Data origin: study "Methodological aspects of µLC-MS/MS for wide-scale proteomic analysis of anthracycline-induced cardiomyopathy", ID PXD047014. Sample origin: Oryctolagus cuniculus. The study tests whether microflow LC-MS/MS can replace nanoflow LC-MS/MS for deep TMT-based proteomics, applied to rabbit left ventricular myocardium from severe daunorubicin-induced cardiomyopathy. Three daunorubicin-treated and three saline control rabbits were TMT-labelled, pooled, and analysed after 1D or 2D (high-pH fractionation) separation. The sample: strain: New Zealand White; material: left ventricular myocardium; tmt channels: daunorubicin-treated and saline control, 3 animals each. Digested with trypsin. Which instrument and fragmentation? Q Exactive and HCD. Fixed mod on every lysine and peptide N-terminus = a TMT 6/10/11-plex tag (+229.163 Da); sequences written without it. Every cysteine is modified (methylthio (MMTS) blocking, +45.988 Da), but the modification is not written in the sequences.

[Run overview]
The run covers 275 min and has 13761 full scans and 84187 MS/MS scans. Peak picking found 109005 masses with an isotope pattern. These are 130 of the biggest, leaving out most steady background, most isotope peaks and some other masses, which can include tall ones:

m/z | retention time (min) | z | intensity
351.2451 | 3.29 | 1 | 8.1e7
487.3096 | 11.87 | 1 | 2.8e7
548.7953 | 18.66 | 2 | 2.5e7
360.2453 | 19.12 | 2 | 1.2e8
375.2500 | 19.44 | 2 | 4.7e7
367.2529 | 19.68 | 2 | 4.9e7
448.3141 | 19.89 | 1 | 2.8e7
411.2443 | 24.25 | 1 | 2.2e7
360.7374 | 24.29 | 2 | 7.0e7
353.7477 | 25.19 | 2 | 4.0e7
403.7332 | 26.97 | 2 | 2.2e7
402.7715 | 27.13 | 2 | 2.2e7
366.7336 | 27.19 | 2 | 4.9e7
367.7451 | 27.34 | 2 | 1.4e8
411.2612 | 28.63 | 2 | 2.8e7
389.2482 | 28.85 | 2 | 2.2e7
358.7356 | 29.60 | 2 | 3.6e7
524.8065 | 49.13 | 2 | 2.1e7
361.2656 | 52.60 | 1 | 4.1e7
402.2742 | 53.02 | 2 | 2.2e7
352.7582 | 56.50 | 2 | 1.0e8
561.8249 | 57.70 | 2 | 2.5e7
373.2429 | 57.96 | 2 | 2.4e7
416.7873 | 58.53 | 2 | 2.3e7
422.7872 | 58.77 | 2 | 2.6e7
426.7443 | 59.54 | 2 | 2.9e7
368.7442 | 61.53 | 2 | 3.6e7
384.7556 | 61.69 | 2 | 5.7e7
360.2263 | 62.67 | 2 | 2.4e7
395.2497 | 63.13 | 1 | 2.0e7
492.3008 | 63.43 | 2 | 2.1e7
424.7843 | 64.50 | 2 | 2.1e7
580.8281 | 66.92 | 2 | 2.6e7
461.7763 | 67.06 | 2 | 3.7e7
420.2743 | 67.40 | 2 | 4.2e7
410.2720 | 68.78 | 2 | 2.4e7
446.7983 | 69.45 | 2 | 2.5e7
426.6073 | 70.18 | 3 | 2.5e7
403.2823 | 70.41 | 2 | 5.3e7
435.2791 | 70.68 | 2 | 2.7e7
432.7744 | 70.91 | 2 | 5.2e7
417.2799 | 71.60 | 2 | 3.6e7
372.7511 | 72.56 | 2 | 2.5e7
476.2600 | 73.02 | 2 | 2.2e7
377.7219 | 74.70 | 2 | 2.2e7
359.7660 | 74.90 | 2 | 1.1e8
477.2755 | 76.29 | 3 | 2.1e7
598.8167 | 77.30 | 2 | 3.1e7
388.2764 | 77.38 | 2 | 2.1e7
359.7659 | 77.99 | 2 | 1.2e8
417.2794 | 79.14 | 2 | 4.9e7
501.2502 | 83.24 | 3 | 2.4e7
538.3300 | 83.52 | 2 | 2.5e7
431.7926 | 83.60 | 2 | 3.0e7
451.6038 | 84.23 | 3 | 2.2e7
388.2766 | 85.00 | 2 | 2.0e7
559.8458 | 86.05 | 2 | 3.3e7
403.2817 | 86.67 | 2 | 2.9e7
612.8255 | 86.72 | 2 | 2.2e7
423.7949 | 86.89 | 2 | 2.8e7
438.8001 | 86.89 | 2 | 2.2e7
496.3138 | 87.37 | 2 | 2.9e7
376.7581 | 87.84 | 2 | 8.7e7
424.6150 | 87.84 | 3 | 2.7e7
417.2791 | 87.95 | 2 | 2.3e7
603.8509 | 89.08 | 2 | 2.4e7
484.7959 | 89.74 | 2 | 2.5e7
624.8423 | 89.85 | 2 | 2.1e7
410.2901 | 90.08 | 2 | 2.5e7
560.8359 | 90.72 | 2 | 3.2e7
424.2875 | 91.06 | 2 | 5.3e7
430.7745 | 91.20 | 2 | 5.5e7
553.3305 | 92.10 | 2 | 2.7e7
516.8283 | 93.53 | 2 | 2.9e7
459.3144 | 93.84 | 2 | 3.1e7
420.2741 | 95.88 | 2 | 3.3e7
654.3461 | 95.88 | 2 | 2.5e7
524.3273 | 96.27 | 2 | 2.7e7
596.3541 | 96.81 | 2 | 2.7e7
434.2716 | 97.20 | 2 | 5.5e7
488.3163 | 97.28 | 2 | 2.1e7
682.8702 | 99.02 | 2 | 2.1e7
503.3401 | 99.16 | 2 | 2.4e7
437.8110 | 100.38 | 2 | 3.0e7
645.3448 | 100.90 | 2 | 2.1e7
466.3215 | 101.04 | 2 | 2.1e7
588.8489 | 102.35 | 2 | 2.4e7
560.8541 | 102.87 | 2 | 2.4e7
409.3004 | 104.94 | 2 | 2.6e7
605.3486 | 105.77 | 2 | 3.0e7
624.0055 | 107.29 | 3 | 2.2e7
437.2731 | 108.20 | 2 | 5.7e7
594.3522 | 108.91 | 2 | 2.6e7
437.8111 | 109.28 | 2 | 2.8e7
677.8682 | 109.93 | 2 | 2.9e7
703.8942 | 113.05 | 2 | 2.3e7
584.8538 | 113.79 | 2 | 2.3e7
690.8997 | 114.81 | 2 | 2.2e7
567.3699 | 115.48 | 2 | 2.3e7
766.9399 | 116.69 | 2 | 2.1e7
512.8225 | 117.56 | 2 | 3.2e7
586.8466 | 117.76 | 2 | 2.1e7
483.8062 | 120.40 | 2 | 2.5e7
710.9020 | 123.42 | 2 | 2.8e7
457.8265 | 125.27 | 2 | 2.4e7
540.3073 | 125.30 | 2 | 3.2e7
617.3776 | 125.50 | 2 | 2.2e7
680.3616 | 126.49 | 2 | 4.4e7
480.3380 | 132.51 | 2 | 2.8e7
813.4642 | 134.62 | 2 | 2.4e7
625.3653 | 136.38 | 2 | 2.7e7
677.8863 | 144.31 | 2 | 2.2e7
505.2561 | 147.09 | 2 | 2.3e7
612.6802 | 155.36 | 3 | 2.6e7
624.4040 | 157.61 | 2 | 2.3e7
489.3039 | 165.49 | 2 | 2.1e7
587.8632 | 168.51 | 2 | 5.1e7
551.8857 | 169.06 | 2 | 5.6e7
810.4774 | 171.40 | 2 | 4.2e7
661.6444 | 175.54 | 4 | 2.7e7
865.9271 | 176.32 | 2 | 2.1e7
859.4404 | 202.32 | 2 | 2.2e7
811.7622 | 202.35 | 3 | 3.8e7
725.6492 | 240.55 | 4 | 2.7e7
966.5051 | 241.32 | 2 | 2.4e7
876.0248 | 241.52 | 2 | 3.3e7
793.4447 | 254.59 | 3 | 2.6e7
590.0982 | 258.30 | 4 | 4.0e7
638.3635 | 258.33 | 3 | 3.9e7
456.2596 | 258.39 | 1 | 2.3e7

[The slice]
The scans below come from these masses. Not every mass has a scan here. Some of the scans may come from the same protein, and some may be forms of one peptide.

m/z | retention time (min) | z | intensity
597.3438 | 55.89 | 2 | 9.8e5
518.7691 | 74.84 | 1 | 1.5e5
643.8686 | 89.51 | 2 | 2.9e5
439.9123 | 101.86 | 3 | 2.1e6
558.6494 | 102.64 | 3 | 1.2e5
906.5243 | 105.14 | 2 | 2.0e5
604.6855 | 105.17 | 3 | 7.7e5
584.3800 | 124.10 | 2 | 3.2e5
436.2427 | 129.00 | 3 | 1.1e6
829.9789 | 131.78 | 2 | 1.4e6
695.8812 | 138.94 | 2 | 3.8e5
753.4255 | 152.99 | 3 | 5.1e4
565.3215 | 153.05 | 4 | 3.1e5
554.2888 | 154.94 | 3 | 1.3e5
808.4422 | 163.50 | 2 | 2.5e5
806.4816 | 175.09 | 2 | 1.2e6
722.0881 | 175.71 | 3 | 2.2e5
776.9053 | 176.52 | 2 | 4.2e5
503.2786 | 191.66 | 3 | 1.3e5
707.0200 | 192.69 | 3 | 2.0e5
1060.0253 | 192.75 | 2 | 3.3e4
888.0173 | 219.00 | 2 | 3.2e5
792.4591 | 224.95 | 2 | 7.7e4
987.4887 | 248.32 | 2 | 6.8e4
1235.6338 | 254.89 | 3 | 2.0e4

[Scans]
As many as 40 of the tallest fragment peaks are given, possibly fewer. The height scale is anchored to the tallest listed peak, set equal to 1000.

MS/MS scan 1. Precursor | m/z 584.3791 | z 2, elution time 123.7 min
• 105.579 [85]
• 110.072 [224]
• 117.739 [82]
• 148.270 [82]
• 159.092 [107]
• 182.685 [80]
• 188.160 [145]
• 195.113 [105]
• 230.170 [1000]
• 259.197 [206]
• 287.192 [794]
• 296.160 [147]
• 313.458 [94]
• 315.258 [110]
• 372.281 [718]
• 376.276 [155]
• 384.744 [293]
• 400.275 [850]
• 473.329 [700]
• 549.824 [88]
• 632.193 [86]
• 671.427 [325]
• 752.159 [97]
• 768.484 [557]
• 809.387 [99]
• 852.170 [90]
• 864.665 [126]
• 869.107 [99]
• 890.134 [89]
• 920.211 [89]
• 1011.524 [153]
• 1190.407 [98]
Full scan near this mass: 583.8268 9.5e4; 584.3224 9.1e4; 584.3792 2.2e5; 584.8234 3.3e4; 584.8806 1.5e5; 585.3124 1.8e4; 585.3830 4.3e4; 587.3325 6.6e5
Assignments: cleaved tag (230.170); b2 (400.275); b1 (287.192); a2 (372.281); y2 (473.329); y5 (768.484); y4 (671.427); y5++ (384.744); a1 (259.197); y1 (376.276); int. PPT (296.160); int. PP (195.113)
Call: GLPPTPK, 95%
Source protein: Mitogen-activated protein kinase kinase kinase kinase (MAP4K3, G1TC63)

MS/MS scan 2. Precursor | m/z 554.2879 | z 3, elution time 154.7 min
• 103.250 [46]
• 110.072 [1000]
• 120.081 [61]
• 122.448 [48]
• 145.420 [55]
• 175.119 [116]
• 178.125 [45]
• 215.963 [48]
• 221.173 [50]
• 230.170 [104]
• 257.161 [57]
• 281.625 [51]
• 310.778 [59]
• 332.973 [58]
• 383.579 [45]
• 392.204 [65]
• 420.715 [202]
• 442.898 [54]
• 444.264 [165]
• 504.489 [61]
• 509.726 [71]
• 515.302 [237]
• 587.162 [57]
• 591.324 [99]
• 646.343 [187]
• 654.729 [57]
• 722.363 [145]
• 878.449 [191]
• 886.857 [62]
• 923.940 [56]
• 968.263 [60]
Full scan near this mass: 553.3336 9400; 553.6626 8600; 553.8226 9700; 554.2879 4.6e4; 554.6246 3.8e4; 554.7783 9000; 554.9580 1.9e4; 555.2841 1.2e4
Assignments: imm(H) (110.072); b3 (515.302); b6++ (420.715); y8 (878.449); b4 (646.343); b2 (444.264); y6 (722.363); y1 (175.119); cleaved tag (230.170); y5 (591.324); b5++ (392.204); y2-NH3 (257.161)
Call: VDAMHGVMGPYVR, 99%
Source protein: Phosphoglucomutase 5 (PGM5, G1T6S2)

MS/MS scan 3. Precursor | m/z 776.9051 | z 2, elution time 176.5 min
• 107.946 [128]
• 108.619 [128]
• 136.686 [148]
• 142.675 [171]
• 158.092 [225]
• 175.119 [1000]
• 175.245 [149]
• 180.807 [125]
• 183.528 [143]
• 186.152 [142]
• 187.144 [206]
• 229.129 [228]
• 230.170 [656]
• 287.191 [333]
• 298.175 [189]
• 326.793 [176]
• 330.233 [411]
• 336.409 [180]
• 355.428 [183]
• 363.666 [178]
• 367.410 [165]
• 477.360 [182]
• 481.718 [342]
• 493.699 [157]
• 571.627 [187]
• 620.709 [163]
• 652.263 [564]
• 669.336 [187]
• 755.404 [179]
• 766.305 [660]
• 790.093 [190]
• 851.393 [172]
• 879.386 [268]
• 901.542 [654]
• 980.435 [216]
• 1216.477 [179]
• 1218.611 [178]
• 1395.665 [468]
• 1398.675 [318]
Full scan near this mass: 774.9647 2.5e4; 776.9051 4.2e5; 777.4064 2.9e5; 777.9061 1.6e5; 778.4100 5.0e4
Assignments: y1 (175.119); b5 (766.305); cleaved tag (230.170); y8 (901.542); b4 (652.263); b1 (287.191); b6 (879.386); y2-NH3 (229.129); y1-NH3 (158.092); b7 (980.435); a6 (851.393)
Call: GCTDNITLTIAR, 99%
Source protein: PDZ and LIM domain 1 (PDLIM1, G1T5T8)

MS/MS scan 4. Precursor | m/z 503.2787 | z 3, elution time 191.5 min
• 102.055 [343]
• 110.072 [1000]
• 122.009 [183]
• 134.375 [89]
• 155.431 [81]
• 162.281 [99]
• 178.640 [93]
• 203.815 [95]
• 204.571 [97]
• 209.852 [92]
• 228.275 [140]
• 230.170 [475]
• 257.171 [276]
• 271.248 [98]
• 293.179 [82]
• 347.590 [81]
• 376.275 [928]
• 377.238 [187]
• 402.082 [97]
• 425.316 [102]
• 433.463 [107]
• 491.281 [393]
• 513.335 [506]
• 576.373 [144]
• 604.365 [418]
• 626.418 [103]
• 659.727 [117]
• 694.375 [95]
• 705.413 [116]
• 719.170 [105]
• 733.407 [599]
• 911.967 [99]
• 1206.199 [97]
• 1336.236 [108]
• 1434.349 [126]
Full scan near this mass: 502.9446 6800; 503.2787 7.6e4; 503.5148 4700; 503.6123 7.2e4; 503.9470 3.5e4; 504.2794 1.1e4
Assignments: imm(H) (110.072); y1 (376.275); b4 (733.407); y2 (513.335); cleaved tag (230.170); b3 (604.365); b2 (491.281); imm(E) (102.055); y2++ (257.171); b1 (377.238); a3 (576.373); a4 (705.413); y3 (626.418)
Call: FNLECLHK, 99%
Source protein: Indolethylamine N-methyltransferase (INMT, O97972)

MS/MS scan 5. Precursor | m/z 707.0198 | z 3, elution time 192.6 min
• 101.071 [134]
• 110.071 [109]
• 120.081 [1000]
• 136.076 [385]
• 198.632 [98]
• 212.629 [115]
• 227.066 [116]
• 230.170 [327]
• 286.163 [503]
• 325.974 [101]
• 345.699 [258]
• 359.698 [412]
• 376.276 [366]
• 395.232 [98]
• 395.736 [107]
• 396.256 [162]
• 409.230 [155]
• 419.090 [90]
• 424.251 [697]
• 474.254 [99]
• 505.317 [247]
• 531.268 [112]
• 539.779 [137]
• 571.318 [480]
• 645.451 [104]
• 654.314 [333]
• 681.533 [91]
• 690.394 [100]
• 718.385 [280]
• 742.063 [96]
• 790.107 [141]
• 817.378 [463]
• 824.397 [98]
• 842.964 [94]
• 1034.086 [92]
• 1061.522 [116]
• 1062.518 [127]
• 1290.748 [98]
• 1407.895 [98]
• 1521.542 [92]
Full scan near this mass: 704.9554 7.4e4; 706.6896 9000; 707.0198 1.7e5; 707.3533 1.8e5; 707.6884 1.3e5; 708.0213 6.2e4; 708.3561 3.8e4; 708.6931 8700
Assignments: imm(F) (120.081); b2 (424.251); b3++ (286.163); b3 (571.318); y4 (817.378); b4++ (359.698); imm(Y) (136.076); y1 (376.276); y3 (654.314); cleaved tag (230.170); b4 (718.385); y2 (505.317); a2 (396.256); b5++ (409.230); imm(Q) (101.071); b7 iso1 (1062.518); b7 (1061.522); b2++ (212.629); b7++ (531.268); imm(H) (110.071); a4 (690.394)
Call: GHFFVEDQIYCEK, 99%
Source protein: PDZ and LIM domain 1 (PDLIM1, G1T5T8)

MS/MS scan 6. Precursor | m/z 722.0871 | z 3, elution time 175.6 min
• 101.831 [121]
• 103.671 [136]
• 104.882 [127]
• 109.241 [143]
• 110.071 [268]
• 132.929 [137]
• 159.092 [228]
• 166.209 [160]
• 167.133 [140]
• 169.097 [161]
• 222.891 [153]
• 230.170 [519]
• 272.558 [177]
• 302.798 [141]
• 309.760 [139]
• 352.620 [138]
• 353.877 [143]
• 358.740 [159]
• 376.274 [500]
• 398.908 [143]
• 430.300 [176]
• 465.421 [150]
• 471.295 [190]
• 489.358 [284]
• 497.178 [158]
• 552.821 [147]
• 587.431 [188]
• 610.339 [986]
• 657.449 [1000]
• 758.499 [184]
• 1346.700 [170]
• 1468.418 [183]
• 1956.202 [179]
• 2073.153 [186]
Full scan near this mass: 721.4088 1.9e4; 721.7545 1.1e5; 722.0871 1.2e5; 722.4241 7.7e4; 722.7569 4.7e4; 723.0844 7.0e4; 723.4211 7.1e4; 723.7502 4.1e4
Assignments: y4 (657.449); b7++ (610.339); cleaved tag (230.170); y1 (376.274); y2 (489.358); imm(W) (159.092); b5++ (471.295); b1 (587.431); y5 (758.499); int. PA (169.097); b2++ (358.740); b6++ (552.821)
Call: KEPGAYDWTPALK via the M+1 peak, 99%
Source protein: Indolethylamine N-methyltransferase (INMT, O97972)

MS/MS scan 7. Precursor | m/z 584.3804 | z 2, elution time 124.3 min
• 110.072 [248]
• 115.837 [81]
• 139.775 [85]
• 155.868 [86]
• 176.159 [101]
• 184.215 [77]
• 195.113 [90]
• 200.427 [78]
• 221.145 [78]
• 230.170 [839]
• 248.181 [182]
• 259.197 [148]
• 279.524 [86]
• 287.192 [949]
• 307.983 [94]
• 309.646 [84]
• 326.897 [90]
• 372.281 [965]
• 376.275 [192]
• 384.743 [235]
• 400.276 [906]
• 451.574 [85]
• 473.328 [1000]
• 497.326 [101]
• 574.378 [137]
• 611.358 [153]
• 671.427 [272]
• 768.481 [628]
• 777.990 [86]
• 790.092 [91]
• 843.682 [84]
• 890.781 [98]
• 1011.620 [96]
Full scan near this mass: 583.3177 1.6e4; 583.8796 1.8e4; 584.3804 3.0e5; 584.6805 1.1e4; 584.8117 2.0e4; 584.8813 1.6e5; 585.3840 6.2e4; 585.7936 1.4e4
Same precursor as scan 1. Recurring here: that scan's b1, b2, y1, y2, y4, y5 and y5++.
Assignments: y2 (473.328); a2 (372.281); b1 (287.192); b2 (400.276); cleaved tag (230.170); y5 (768.481); y4 (671.427); y5++ (384.743); y1 (376.275); a1 (259.197); y3 (574.378); b3 (497.326); int. PP (195.113)
Call: GLPPTPK, 99%
Source protein: Mitogen-activated protein kinase kinase kinase kinase (MAP4K3, G1TC63)

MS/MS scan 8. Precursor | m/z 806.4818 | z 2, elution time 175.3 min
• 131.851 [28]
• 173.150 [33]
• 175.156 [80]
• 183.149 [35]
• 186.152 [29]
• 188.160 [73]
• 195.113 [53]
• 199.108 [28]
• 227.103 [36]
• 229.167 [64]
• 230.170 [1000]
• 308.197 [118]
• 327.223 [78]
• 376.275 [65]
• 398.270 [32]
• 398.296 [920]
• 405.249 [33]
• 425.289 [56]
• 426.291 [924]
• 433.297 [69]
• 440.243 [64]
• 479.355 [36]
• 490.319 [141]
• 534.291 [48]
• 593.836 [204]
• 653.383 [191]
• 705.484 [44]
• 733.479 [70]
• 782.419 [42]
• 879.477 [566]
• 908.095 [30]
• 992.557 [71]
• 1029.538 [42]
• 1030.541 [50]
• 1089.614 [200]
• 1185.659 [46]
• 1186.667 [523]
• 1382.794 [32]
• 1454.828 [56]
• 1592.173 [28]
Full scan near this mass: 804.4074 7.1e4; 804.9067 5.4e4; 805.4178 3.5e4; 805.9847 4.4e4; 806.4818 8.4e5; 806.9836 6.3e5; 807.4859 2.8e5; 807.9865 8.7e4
Assignments: cleaved tag (230.170); b2 (426.291); a2 (398.296); y6 (879.477); y9 (1186.667); y9++ (593.836); y8 (1089.614); y4 (653.383); y3 (490.319); int. PPL (308.197); b1 (327.223); y7 (992.557); b5 (733.479); y2 (433.297); y1 (376.275); y6++ (440.243); int. PP (195.113); int. PPLPE (534.291); a5 (705.484); y5 (782.419); int. PE (227.103); int. PPLP (405.249); int. PE-CO (199.108)
Call: PVPPLPEYGGK, 99%
Source protein: ATP synthase subunit b (ATP5PB, G1STU7)

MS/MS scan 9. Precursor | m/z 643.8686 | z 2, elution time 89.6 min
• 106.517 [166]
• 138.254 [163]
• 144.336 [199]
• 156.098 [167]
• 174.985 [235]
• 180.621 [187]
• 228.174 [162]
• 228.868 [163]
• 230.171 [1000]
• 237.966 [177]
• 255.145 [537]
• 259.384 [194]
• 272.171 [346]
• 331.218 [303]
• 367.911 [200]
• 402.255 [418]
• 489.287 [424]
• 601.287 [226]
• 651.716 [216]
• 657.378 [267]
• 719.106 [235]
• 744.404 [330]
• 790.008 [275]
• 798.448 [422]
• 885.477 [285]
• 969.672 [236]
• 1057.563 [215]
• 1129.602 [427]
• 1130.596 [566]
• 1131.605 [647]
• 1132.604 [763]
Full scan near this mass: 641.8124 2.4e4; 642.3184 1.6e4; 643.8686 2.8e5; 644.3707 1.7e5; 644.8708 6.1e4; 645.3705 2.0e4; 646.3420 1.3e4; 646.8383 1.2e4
Assignments: cleaved tag (230.171); y2-NH3 (255.145); b3 (489.287); y8 (798.448); b2 (402.255); y2 (272.171); b6 (744.404); b1 (331.218); y9 (885.477); b5 (657.378)
Call: TASPASVTAPR, 99%
Source protein: PDZ and LIM domain 1 (PDLIM1, G1T5T8)

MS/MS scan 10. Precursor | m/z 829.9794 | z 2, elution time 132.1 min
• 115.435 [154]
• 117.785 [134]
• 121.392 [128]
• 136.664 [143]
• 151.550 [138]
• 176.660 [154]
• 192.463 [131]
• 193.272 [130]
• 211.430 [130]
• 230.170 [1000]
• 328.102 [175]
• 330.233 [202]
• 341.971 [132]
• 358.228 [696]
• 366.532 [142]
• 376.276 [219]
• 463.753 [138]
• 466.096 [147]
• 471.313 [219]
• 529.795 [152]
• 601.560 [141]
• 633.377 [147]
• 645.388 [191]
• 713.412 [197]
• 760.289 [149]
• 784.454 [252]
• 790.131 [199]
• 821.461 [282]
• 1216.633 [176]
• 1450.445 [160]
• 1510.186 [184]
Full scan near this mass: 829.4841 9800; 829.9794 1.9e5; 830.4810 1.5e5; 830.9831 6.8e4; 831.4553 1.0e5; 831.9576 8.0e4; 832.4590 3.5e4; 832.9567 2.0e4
Assignments: cleaved tag (230.170); b1 (358.228); prec-NH3++ (821.461); b5 (784.454); y1 (376.276); b2 (471.313); a1 (330.233); b4 (713.412); y3 (633.377)
Call: QIQNAIEQEK, 99%
Source protein: ATP synthase subunit b (ATP5PB, G1STU7)

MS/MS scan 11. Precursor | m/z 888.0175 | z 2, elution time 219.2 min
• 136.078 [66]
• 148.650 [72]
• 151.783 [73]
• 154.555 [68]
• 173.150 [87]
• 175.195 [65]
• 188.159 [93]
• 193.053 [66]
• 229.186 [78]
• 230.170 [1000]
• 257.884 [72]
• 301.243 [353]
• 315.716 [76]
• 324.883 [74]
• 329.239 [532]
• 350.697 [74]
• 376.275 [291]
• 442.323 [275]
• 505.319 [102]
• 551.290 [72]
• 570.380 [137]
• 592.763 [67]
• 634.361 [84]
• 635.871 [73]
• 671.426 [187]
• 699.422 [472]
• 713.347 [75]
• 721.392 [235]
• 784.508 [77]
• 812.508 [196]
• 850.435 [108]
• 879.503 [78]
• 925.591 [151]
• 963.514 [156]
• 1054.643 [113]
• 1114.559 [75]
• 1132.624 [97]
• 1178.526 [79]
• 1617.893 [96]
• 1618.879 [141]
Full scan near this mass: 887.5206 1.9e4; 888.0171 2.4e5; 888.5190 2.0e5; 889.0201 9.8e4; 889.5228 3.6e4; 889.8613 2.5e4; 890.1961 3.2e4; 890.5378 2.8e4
Assignments: cleaved tag (230.170); b1 (329.239); b4 (699.422); a1 (301.243); y1 (376.275); b2 (442.323); y4 (721.392); b5 (812.508); a4 (671.426); y6 (963.514); b6 (925.591); b3 (570.380); b7 (1054.643); y5 (850.435); y2 (505.319); y3 (634.361); prec-NH3++ (879.503); a5 (784.508)
Call: VLQEILESEEK, 99%
Source protein: PDZ and LIM domain 1 (PDLIM1, G1T5T8)

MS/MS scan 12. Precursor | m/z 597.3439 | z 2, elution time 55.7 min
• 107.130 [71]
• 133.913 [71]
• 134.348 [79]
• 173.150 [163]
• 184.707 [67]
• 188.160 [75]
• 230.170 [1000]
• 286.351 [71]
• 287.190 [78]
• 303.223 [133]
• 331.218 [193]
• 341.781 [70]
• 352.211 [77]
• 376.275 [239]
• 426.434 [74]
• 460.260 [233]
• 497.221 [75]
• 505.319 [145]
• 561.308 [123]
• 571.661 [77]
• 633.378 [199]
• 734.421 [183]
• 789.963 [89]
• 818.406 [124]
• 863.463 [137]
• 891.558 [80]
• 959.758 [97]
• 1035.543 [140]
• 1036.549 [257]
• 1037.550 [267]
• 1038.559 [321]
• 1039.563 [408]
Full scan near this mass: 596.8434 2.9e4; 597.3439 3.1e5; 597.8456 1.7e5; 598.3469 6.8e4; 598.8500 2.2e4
Assignments: none made
Call: no confident match

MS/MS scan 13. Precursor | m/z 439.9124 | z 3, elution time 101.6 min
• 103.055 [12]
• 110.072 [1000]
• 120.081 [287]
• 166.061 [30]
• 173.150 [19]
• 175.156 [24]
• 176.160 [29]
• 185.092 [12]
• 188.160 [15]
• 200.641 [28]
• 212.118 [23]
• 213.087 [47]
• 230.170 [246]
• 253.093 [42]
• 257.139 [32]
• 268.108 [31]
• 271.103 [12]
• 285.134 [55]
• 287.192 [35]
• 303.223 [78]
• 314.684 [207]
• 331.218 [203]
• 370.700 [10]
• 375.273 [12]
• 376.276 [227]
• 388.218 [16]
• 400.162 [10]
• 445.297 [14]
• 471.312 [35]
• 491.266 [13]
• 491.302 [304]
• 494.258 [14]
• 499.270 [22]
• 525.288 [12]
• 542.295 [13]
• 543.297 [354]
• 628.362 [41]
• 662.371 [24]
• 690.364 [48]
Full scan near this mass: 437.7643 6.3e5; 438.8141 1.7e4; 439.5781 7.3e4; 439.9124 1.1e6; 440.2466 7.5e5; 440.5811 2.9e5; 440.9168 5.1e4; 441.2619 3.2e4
Assignments: imm(H) (110.072); b3 (543.297); y2 (491.302); imm(F) (120.081); cleaved tag (230.170); y1 (376.276); y3++ (314.684); b1 (331.218); a1 (303.223); int. FH (285.134); b4 (690.364); int. PD (213.087); int. HD (253.093); y3 (628.362); int. FH-CO (257.139); a4 (662.371); y4++ (388.218); y6++ (494.258); int. PD-CO (185.092); b3-H2O (525.288); int. DFH (400.162)
Call: TPDFHDK, 98%
Source protein: Cytochrome c oxidase subunit 7B, mitochondrial (A0A5F9DM67)

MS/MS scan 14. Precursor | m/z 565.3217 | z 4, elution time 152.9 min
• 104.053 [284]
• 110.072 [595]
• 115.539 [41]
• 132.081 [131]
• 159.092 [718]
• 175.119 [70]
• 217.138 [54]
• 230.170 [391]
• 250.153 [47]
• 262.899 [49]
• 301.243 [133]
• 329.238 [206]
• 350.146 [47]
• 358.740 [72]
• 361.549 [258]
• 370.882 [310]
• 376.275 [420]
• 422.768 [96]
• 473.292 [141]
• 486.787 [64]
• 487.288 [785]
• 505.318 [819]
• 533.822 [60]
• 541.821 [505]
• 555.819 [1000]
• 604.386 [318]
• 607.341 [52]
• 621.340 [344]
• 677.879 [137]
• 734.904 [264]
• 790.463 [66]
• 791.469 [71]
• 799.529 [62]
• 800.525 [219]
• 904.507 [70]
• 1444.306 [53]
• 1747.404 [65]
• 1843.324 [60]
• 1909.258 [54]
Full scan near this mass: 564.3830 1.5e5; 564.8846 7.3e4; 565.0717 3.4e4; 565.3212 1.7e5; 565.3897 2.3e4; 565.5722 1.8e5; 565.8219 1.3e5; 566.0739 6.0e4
Assignments: b5++ (555.819); y2 (505.318); b4++ (487.288); imm(W) (159.092); imm(H) (110.072); y1 (376.275); cleaved tag (230.170); b6++ (621.340); y3 (604.386); b5+++ (370.882); imm(M) (104.053); b8++ (734.904); b7++ (677.879); b3++ (422.768); b2++ (358.740); y5 (904.507); y4 (790.463)
Call: KEQEHMINWVEK, 99%
Source protein: ATP synthase subunit b (ATP5PB, G1STU7)

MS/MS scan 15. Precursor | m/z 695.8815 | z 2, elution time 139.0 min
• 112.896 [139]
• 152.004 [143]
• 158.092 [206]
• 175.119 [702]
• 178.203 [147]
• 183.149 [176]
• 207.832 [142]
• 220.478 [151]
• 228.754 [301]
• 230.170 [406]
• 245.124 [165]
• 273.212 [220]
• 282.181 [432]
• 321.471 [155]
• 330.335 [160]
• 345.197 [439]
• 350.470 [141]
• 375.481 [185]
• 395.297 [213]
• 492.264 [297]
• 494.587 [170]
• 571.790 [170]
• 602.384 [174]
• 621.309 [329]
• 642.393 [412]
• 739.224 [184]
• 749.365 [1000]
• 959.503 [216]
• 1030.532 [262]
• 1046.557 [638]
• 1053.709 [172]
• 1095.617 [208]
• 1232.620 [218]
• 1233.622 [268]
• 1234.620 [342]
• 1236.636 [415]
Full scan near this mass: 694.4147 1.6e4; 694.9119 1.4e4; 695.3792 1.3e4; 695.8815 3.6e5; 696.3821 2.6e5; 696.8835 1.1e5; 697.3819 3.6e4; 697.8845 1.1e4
Assignments: b4 (749.365); y1 (175.119); y9 (1046.557); b1 (345.197); int. PLA (282.181); y6 (642.393); cleaved tag (230.170); b3 (621.309); b2 (492.264); b7 (1030.532); b6 (959.503); y1-NH3 (158.092); y2-NH3 (245.124)
Call: DFEQPLAVSR, 99%
Source protein: PDZ and LIM domain 1 (PDLIM1, G1T5T8)

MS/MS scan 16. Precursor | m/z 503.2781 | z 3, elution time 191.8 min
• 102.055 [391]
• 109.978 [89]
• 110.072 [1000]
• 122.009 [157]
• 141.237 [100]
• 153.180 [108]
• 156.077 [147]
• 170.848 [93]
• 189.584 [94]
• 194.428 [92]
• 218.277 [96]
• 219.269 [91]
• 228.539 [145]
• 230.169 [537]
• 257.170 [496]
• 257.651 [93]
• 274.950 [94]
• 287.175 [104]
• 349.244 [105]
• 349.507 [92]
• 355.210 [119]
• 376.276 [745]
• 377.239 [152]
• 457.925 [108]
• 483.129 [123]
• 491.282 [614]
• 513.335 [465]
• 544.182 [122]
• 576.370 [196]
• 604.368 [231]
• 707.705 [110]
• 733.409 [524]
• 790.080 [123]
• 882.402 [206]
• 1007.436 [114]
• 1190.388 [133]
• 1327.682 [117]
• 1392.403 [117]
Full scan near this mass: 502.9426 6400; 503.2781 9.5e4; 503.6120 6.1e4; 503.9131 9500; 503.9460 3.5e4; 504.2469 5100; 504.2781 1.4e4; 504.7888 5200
The same precursor as scan 4 and at about the same time. The peaks in common include scan 4's b1, b2, b3, b4, y1, y2 and y2++.
Assignments: imm(H) (110.072); y1 (376.276); b2 (491.282); cleaved tag (230.169); b4 (733.409); y2++ (257.170); y2 (513.335); imm(E) (102.055); b3 (604.368); b5 (882.402); a3 (576.370); b1 (377.239); a1 (349.244)
Call: FNLECLHK, 99%
Source protein: Indolethylamine N-methyltransferase (INMT, O97972)

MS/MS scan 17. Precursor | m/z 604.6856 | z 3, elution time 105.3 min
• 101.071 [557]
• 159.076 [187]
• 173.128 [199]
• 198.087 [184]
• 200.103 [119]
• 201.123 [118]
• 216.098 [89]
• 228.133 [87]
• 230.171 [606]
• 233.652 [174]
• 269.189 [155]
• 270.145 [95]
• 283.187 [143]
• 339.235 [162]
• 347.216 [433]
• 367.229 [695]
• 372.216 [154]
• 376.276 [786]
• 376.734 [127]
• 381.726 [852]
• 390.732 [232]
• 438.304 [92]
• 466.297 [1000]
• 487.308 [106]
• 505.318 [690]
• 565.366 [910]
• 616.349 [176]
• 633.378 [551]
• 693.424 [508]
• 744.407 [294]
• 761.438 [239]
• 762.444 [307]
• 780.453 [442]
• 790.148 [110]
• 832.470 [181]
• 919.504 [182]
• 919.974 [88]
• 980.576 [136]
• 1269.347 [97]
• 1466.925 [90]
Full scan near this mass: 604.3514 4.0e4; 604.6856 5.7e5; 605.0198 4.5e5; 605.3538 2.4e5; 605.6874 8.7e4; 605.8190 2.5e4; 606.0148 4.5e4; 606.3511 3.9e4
Assignments: b2 (466.297); b3 (565.366); b5-H2O++ (381.726); y1 (376.276); b1 (367.229); y2 (505.318); cleaved tag (230.171); imm(Q) (101.071); y3 (633.378); b4 (693.424); b5 (780.453); b4++ (347.216); b5-H2O (762.444); y4-NH3 (744.407); y4 (761.438); b5++ (390.732); int. SI-CO (173.128); int. SA (159.076); int. QS-H2O (198.087); y6 (919.504); y5 (832.470); y3-NH3 (616.349); b2++ (233.652); a1 (339.235); y4-H2O++ (372.216); b3++ (283.187); b7 (980.576); int. AQ (200.103); int. SI (201.123); y2-H2O (487.308); a2 (438.304); int. QS (216.098); int. VQ (228.133)
Call: HVVQSISAQQEK, 99%
Source protein: ATP synthase subunit b (ATP5PB, G1STU7)

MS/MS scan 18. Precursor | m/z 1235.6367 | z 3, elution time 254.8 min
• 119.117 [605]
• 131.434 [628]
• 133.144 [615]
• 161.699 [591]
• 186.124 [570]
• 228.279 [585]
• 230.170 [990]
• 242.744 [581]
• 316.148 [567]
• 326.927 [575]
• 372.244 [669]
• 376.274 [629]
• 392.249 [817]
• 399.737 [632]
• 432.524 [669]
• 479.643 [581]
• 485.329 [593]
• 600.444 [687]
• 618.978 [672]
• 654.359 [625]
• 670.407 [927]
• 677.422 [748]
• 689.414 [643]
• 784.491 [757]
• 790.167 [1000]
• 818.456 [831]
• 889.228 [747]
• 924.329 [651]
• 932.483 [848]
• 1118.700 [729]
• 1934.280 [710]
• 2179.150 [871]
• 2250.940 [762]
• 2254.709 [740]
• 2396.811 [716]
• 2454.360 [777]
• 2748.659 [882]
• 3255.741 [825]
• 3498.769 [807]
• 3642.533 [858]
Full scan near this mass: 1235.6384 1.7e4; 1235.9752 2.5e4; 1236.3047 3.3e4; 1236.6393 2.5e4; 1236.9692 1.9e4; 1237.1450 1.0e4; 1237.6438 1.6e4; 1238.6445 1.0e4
Assignments: cleaved tag (230.170); b5 (670.407); b7 (932.483); y5 (818.456); b2 (372.244); y4 (689.414); y1 (376.274); b3 (485.329)
Call: AALANLCIGDVITAIDGENTSSMTHLEAQNK, 60% / something else, 40%
Source protein: PDZ and LIM domain 1 (PDLIM1, G1T5T8), if the peptide is right

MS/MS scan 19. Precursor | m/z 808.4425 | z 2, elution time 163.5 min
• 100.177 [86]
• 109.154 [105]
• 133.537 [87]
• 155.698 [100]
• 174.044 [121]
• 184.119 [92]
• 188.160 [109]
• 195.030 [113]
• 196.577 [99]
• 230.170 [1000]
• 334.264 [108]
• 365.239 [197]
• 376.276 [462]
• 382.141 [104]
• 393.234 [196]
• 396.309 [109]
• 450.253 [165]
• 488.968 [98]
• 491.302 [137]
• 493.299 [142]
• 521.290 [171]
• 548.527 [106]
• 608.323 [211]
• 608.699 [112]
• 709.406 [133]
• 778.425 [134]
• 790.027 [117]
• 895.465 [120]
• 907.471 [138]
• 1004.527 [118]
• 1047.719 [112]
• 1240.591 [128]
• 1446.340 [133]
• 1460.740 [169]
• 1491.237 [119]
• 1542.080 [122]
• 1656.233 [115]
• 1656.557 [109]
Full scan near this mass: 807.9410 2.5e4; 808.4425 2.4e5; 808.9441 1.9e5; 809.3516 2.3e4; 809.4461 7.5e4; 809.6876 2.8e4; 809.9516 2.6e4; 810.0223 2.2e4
Assignments: cleaved tag (230.170); y1 (376.276); b4 (608.323); a1 (365.239); b1 (393.234); b3 (521.290); b2 (450.253); a3 (493.299); b7 (907.471); y2 (491.302); b6 (778.425); y4 (709.406); b10 (1240.591); y6 (895.465)
Call: YGASIGEFADK, 99%
Source protein: ATP synthase subunit b (ATP5PB, G1STU7)

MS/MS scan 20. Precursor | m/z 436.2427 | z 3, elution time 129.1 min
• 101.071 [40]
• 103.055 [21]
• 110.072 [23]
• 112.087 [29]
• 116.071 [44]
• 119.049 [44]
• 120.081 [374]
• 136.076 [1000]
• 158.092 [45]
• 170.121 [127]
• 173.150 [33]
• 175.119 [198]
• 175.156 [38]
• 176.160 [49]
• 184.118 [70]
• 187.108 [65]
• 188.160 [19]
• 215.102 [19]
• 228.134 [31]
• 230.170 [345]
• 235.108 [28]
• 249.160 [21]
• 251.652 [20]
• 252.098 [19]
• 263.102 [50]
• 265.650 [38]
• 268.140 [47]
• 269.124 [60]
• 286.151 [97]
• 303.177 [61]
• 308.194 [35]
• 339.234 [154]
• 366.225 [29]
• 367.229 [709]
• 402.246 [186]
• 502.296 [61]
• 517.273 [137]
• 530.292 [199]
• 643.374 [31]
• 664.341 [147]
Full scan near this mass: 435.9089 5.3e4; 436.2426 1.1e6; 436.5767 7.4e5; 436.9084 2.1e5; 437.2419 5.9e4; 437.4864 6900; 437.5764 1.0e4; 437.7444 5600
Assignments: imm(Y) (136.076); b1 (367.229); imm(F) (120.081); cleaved tag (230.170); b2 (530.292); y1 (175.119); y3 (402.246); a1 (339.234); y5 (664.341); y4 (517.273); y2-NH3 (286.151); b1++ (184.118); int. DV-CO (187.108); y2 (303.177); a2 (502.296); int. FD (263.102); y1-NH3 (158.092); imm(Q) (101.071); b2++ (265.650); int. VQ (228.134); b3 (643.374); imm(R-NH3) (112.087); int. FD-CO (235.108); imm(H) (110.072); int. DV (215.102)
Call: HYLFDVQR, 99%
Source protein: ATP synthase subunit b (ATP5PB, G1STU7)

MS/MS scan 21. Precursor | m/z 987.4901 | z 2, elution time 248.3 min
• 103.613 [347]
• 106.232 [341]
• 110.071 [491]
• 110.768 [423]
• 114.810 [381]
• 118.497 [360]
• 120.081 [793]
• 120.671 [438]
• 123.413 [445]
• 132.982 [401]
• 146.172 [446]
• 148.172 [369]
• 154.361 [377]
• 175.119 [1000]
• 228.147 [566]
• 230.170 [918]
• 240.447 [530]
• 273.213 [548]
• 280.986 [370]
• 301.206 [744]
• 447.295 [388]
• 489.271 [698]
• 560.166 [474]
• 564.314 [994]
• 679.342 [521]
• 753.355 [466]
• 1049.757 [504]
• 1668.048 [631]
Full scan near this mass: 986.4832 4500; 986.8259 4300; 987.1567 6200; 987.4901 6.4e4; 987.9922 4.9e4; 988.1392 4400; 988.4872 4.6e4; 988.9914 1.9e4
Assignments: none made
Call: unidentified

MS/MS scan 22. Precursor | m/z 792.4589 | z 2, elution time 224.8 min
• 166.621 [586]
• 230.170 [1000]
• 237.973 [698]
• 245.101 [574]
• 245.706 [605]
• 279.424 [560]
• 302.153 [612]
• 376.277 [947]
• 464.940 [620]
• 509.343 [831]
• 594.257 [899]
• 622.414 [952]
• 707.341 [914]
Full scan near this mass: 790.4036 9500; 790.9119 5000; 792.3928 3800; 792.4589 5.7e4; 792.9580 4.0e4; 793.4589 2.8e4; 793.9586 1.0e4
Assignments: cleaved tag (230.170); y3 (622.414); y1 (376.277); b5 (707.341); b4 (594.257)
Call: CGTGIVGVFVK, 90%
Source protein: PDZ and LIM domain 1 (PDLIM1, G1T5T8)

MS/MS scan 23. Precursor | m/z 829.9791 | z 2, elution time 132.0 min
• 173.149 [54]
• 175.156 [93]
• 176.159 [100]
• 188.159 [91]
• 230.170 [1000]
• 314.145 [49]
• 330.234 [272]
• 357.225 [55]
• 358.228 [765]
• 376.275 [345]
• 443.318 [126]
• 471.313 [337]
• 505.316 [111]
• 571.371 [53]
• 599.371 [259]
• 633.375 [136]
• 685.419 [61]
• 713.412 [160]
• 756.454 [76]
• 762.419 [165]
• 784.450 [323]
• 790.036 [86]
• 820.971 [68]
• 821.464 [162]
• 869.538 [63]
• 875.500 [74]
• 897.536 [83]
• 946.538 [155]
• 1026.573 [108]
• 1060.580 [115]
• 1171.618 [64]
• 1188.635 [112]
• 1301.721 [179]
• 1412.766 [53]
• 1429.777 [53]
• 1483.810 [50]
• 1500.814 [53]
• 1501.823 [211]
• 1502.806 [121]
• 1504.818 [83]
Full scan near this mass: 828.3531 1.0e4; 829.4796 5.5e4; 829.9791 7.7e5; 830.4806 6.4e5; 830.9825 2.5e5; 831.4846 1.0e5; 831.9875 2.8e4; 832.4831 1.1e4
Same precursor as scan 10 and at about the same time. Recurring here: scan 10's b1, b2, b4, b5, y1 and y3.
Assignments: cleaved tag (230.170); b1 (358.228); y1 (376.275); b2 (471.313); b5 (784.450); a1 (330.234); b3 (599.371); y9 (1301.721); y4 (762.419); prec-NH3++ (821.464); b4 (713.412); y6 (946.538); y3 (633.375); a2 (443.318); y7 (1060.580); y8 (1188.635); y2 (505.316); b7 (1026.573); b6 (897.536); a5 (756.454); y5 (875.500); prec-H2O++ (820.971); y8-NH3 (1171.618); a6 (869.538); a4 (685.419); a3 (571.371); int. QNA (314.145)
Call: QIQNAIEQEK, 99%
Source protein: ATP synthase subunit b (ATP5PB, G1STU7)

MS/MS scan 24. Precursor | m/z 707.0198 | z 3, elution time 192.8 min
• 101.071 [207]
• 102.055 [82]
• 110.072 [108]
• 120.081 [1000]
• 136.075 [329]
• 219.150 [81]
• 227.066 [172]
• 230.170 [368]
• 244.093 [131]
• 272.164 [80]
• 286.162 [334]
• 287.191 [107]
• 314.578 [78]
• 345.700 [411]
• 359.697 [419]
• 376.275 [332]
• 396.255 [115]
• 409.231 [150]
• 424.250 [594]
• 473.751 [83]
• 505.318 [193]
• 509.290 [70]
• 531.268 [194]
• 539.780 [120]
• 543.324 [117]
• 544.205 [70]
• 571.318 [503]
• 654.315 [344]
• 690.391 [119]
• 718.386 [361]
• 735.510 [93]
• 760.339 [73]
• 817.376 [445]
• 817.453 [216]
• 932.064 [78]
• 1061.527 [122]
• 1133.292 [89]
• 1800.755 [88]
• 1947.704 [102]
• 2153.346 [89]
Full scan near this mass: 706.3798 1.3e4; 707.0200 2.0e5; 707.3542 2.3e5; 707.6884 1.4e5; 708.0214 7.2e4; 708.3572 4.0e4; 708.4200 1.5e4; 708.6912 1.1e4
The same precursor as scan 5 and at about the same time. Shared peaks include that scan's b4++, b5++, b7, b7++, y1, y2, y3 and y4.
Assignments: imm(F) (120.081); b2 (424.250); b3 (571.318); y4 (817.376); b4++ (359.697); cleaved tag (230.170); b4 (718.386); y3 (654.315); b3++ (286.162); y1 (376.275); imm(Y) (136.075); b5 (817.453); imm(Q) (101.071); b7++ (531.268); y2 (505.318); b5++ (409.231); int. DQ (244.093); b7 (1061.527); a4 (690.391); a3 (543.324); a2 (396.255); imm(H) (110.072); b1 (287.191); b6++ (473.751); imm(E) (102.055)
Call: GHFFVEDQIYCEK, 99%
Source protein: PDZ and LIM domain 1 (PDLIM1, G1T5T8)

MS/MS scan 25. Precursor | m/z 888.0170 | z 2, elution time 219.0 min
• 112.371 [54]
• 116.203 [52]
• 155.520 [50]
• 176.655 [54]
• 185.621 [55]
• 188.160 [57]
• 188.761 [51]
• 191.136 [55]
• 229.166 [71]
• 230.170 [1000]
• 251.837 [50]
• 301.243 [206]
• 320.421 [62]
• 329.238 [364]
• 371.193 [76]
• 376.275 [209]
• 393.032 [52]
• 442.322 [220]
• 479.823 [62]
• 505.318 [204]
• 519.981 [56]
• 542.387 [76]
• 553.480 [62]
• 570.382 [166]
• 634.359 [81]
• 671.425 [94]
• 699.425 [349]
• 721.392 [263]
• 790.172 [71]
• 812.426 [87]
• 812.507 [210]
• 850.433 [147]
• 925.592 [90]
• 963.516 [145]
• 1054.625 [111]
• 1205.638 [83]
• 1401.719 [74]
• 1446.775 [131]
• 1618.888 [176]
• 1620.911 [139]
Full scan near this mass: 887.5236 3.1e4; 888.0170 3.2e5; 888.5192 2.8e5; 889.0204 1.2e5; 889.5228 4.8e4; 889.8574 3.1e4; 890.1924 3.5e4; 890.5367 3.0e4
The same precursor as scan 11 and at about the same time. Recurring here: that scan's b6, b7, y1, y2, y3, y4, y5 and y6.
Assignments: cleaved tag (230.170); b1 (329.238); b4 (699.425); y4 (721.392); b2 (442.322); b5 (812.507); y1 (376.275); a1 (301.243); y2 (505.318); b3 (570.382); y5 (850.433); y6 (963.516); y10 (1446.775); b7 (1054.625); a4 (671.425); b6 (925.592); y8 (1205.638); y3 (634.359); a3 (542.387); int. LQE (371.193)
Call: VLQEILESEEK, 99%
Source protein: PDZ and LIM domain 1 (PDLIM1, G1T5T8)

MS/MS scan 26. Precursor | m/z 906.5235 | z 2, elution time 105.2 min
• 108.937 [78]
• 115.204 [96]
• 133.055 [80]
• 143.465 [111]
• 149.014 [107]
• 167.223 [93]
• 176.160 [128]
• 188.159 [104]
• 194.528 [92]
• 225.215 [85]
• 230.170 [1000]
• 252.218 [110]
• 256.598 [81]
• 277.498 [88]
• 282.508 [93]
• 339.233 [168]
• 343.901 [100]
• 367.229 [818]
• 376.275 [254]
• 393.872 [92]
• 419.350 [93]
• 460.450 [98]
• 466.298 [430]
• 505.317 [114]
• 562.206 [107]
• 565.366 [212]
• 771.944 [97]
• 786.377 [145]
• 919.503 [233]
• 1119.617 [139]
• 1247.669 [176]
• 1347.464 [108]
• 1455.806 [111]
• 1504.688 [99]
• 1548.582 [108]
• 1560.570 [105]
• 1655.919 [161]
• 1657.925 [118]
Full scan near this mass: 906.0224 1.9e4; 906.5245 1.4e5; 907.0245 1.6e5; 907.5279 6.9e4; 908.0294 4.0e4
Same neutral mass as scan 17, at another charge and at about the same time. Shared peaks include that scan's b1, b2, b3, y1, y2 and y6.
Assignments: cleaved tag (230.170); b1 (367.229); b2 (466.298); y1 (376.275); y6 (919.503); b3 (565.366); y9 (1247.669); a1 (339.233); y8 (1119.617); y2 (505.317)
Call: HVVQSISAQQEK, 99%
Source protein: ATP synthase subunit b (ATP5PB, G1STU7)

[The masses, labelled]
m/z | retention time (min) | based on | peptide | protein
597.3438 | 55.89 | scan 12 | not assigned | -
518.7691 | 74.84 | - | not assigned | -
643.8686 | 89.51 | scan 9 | TASPASVTAPR | PDLIM1
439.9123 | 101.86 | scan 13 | TPDFHDK | Cytochrome c oxidase subunit 7B, mitochondrial (A0A5F9DM67)
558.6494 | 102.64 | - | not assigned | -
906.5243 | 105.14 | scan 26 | HVVQSISAQQEK | ATP5PB
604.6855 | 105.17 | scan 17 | HVVQSISAQQEK | ATP5PB
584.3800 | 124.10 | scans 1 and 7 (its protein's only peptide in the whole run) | GLPPTPK | MAP4K3 (rests on one peptide)
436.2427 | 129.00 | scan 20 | HYLFDVQR | ATP5PB
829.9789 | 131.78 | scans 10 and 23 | QIQNAIEQEK | ATP5PB
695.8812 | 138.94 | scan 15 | DFEQPLAVSR | PDLIM1
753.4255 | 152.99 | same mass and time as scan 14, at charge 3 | KEQEHMINWVEK | ATP5PB
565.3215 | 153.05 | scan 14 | KEQEHMINWVEK | ATP5PB
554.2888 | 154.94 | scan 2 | VDAMHGVMGPYVR | PGM5
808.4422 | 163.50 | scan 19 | YGASIGEFADK | ATP5PB
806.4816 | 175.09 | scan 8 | PVPPLPEYGGK | ATP5PB
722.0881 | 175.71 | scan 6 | KEPGAYDWTPALK via the M+1 peak | INMT
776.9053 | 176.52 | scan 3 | GCTDNITLTIAR | PDLIM1
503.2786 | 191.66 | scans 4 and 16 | FNLECLHK | INMT
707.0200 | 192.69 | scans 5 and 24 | GHFFVEDQIYCEK | PDLIM1
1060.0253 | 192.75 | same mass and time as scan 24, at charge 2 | GHFFVEDQIYCEK | PDLIM1
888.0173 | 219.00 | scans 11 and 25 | VLQEILESEEK | PDLIM1
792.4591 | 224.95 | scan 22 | CGTGIVGVFVK | PDLIM1
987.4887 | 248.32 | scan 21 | not assigned | -
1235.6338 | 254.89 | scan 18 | AALANLCIGDVITAIDGENTSSMTHLEAQNK (uncertain) | PDLIM1, if the peptide is right

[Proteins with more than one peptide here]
- Scans 3, 5, 9, 11, 15, 22, 24 and 25: 6 peptides of PDZ and LIM domain 1 (PDLIM1, G1T5T8). These scans cover residues 23-32, 72-83, 128-138, 218-228, 264-274 and 298-310 of its 330 residues. Scan 18 may belong here too.
- Scans 4, 6 and 16: 2 peptides of Indolethylamine N-methyltransferase (INMT, O97972). These scans cover residues 40-47 and 100-112 of its 263 residues.
- Scans 8, 10, 14, 17, 19, 20, 23 and 26: 6 peptides of ATP synthase subunit b (ATP5PB, G1STU7). These scans cover residues 43-53, 116-126, 145-154, 164-171 and 210-233 of its 256 residues.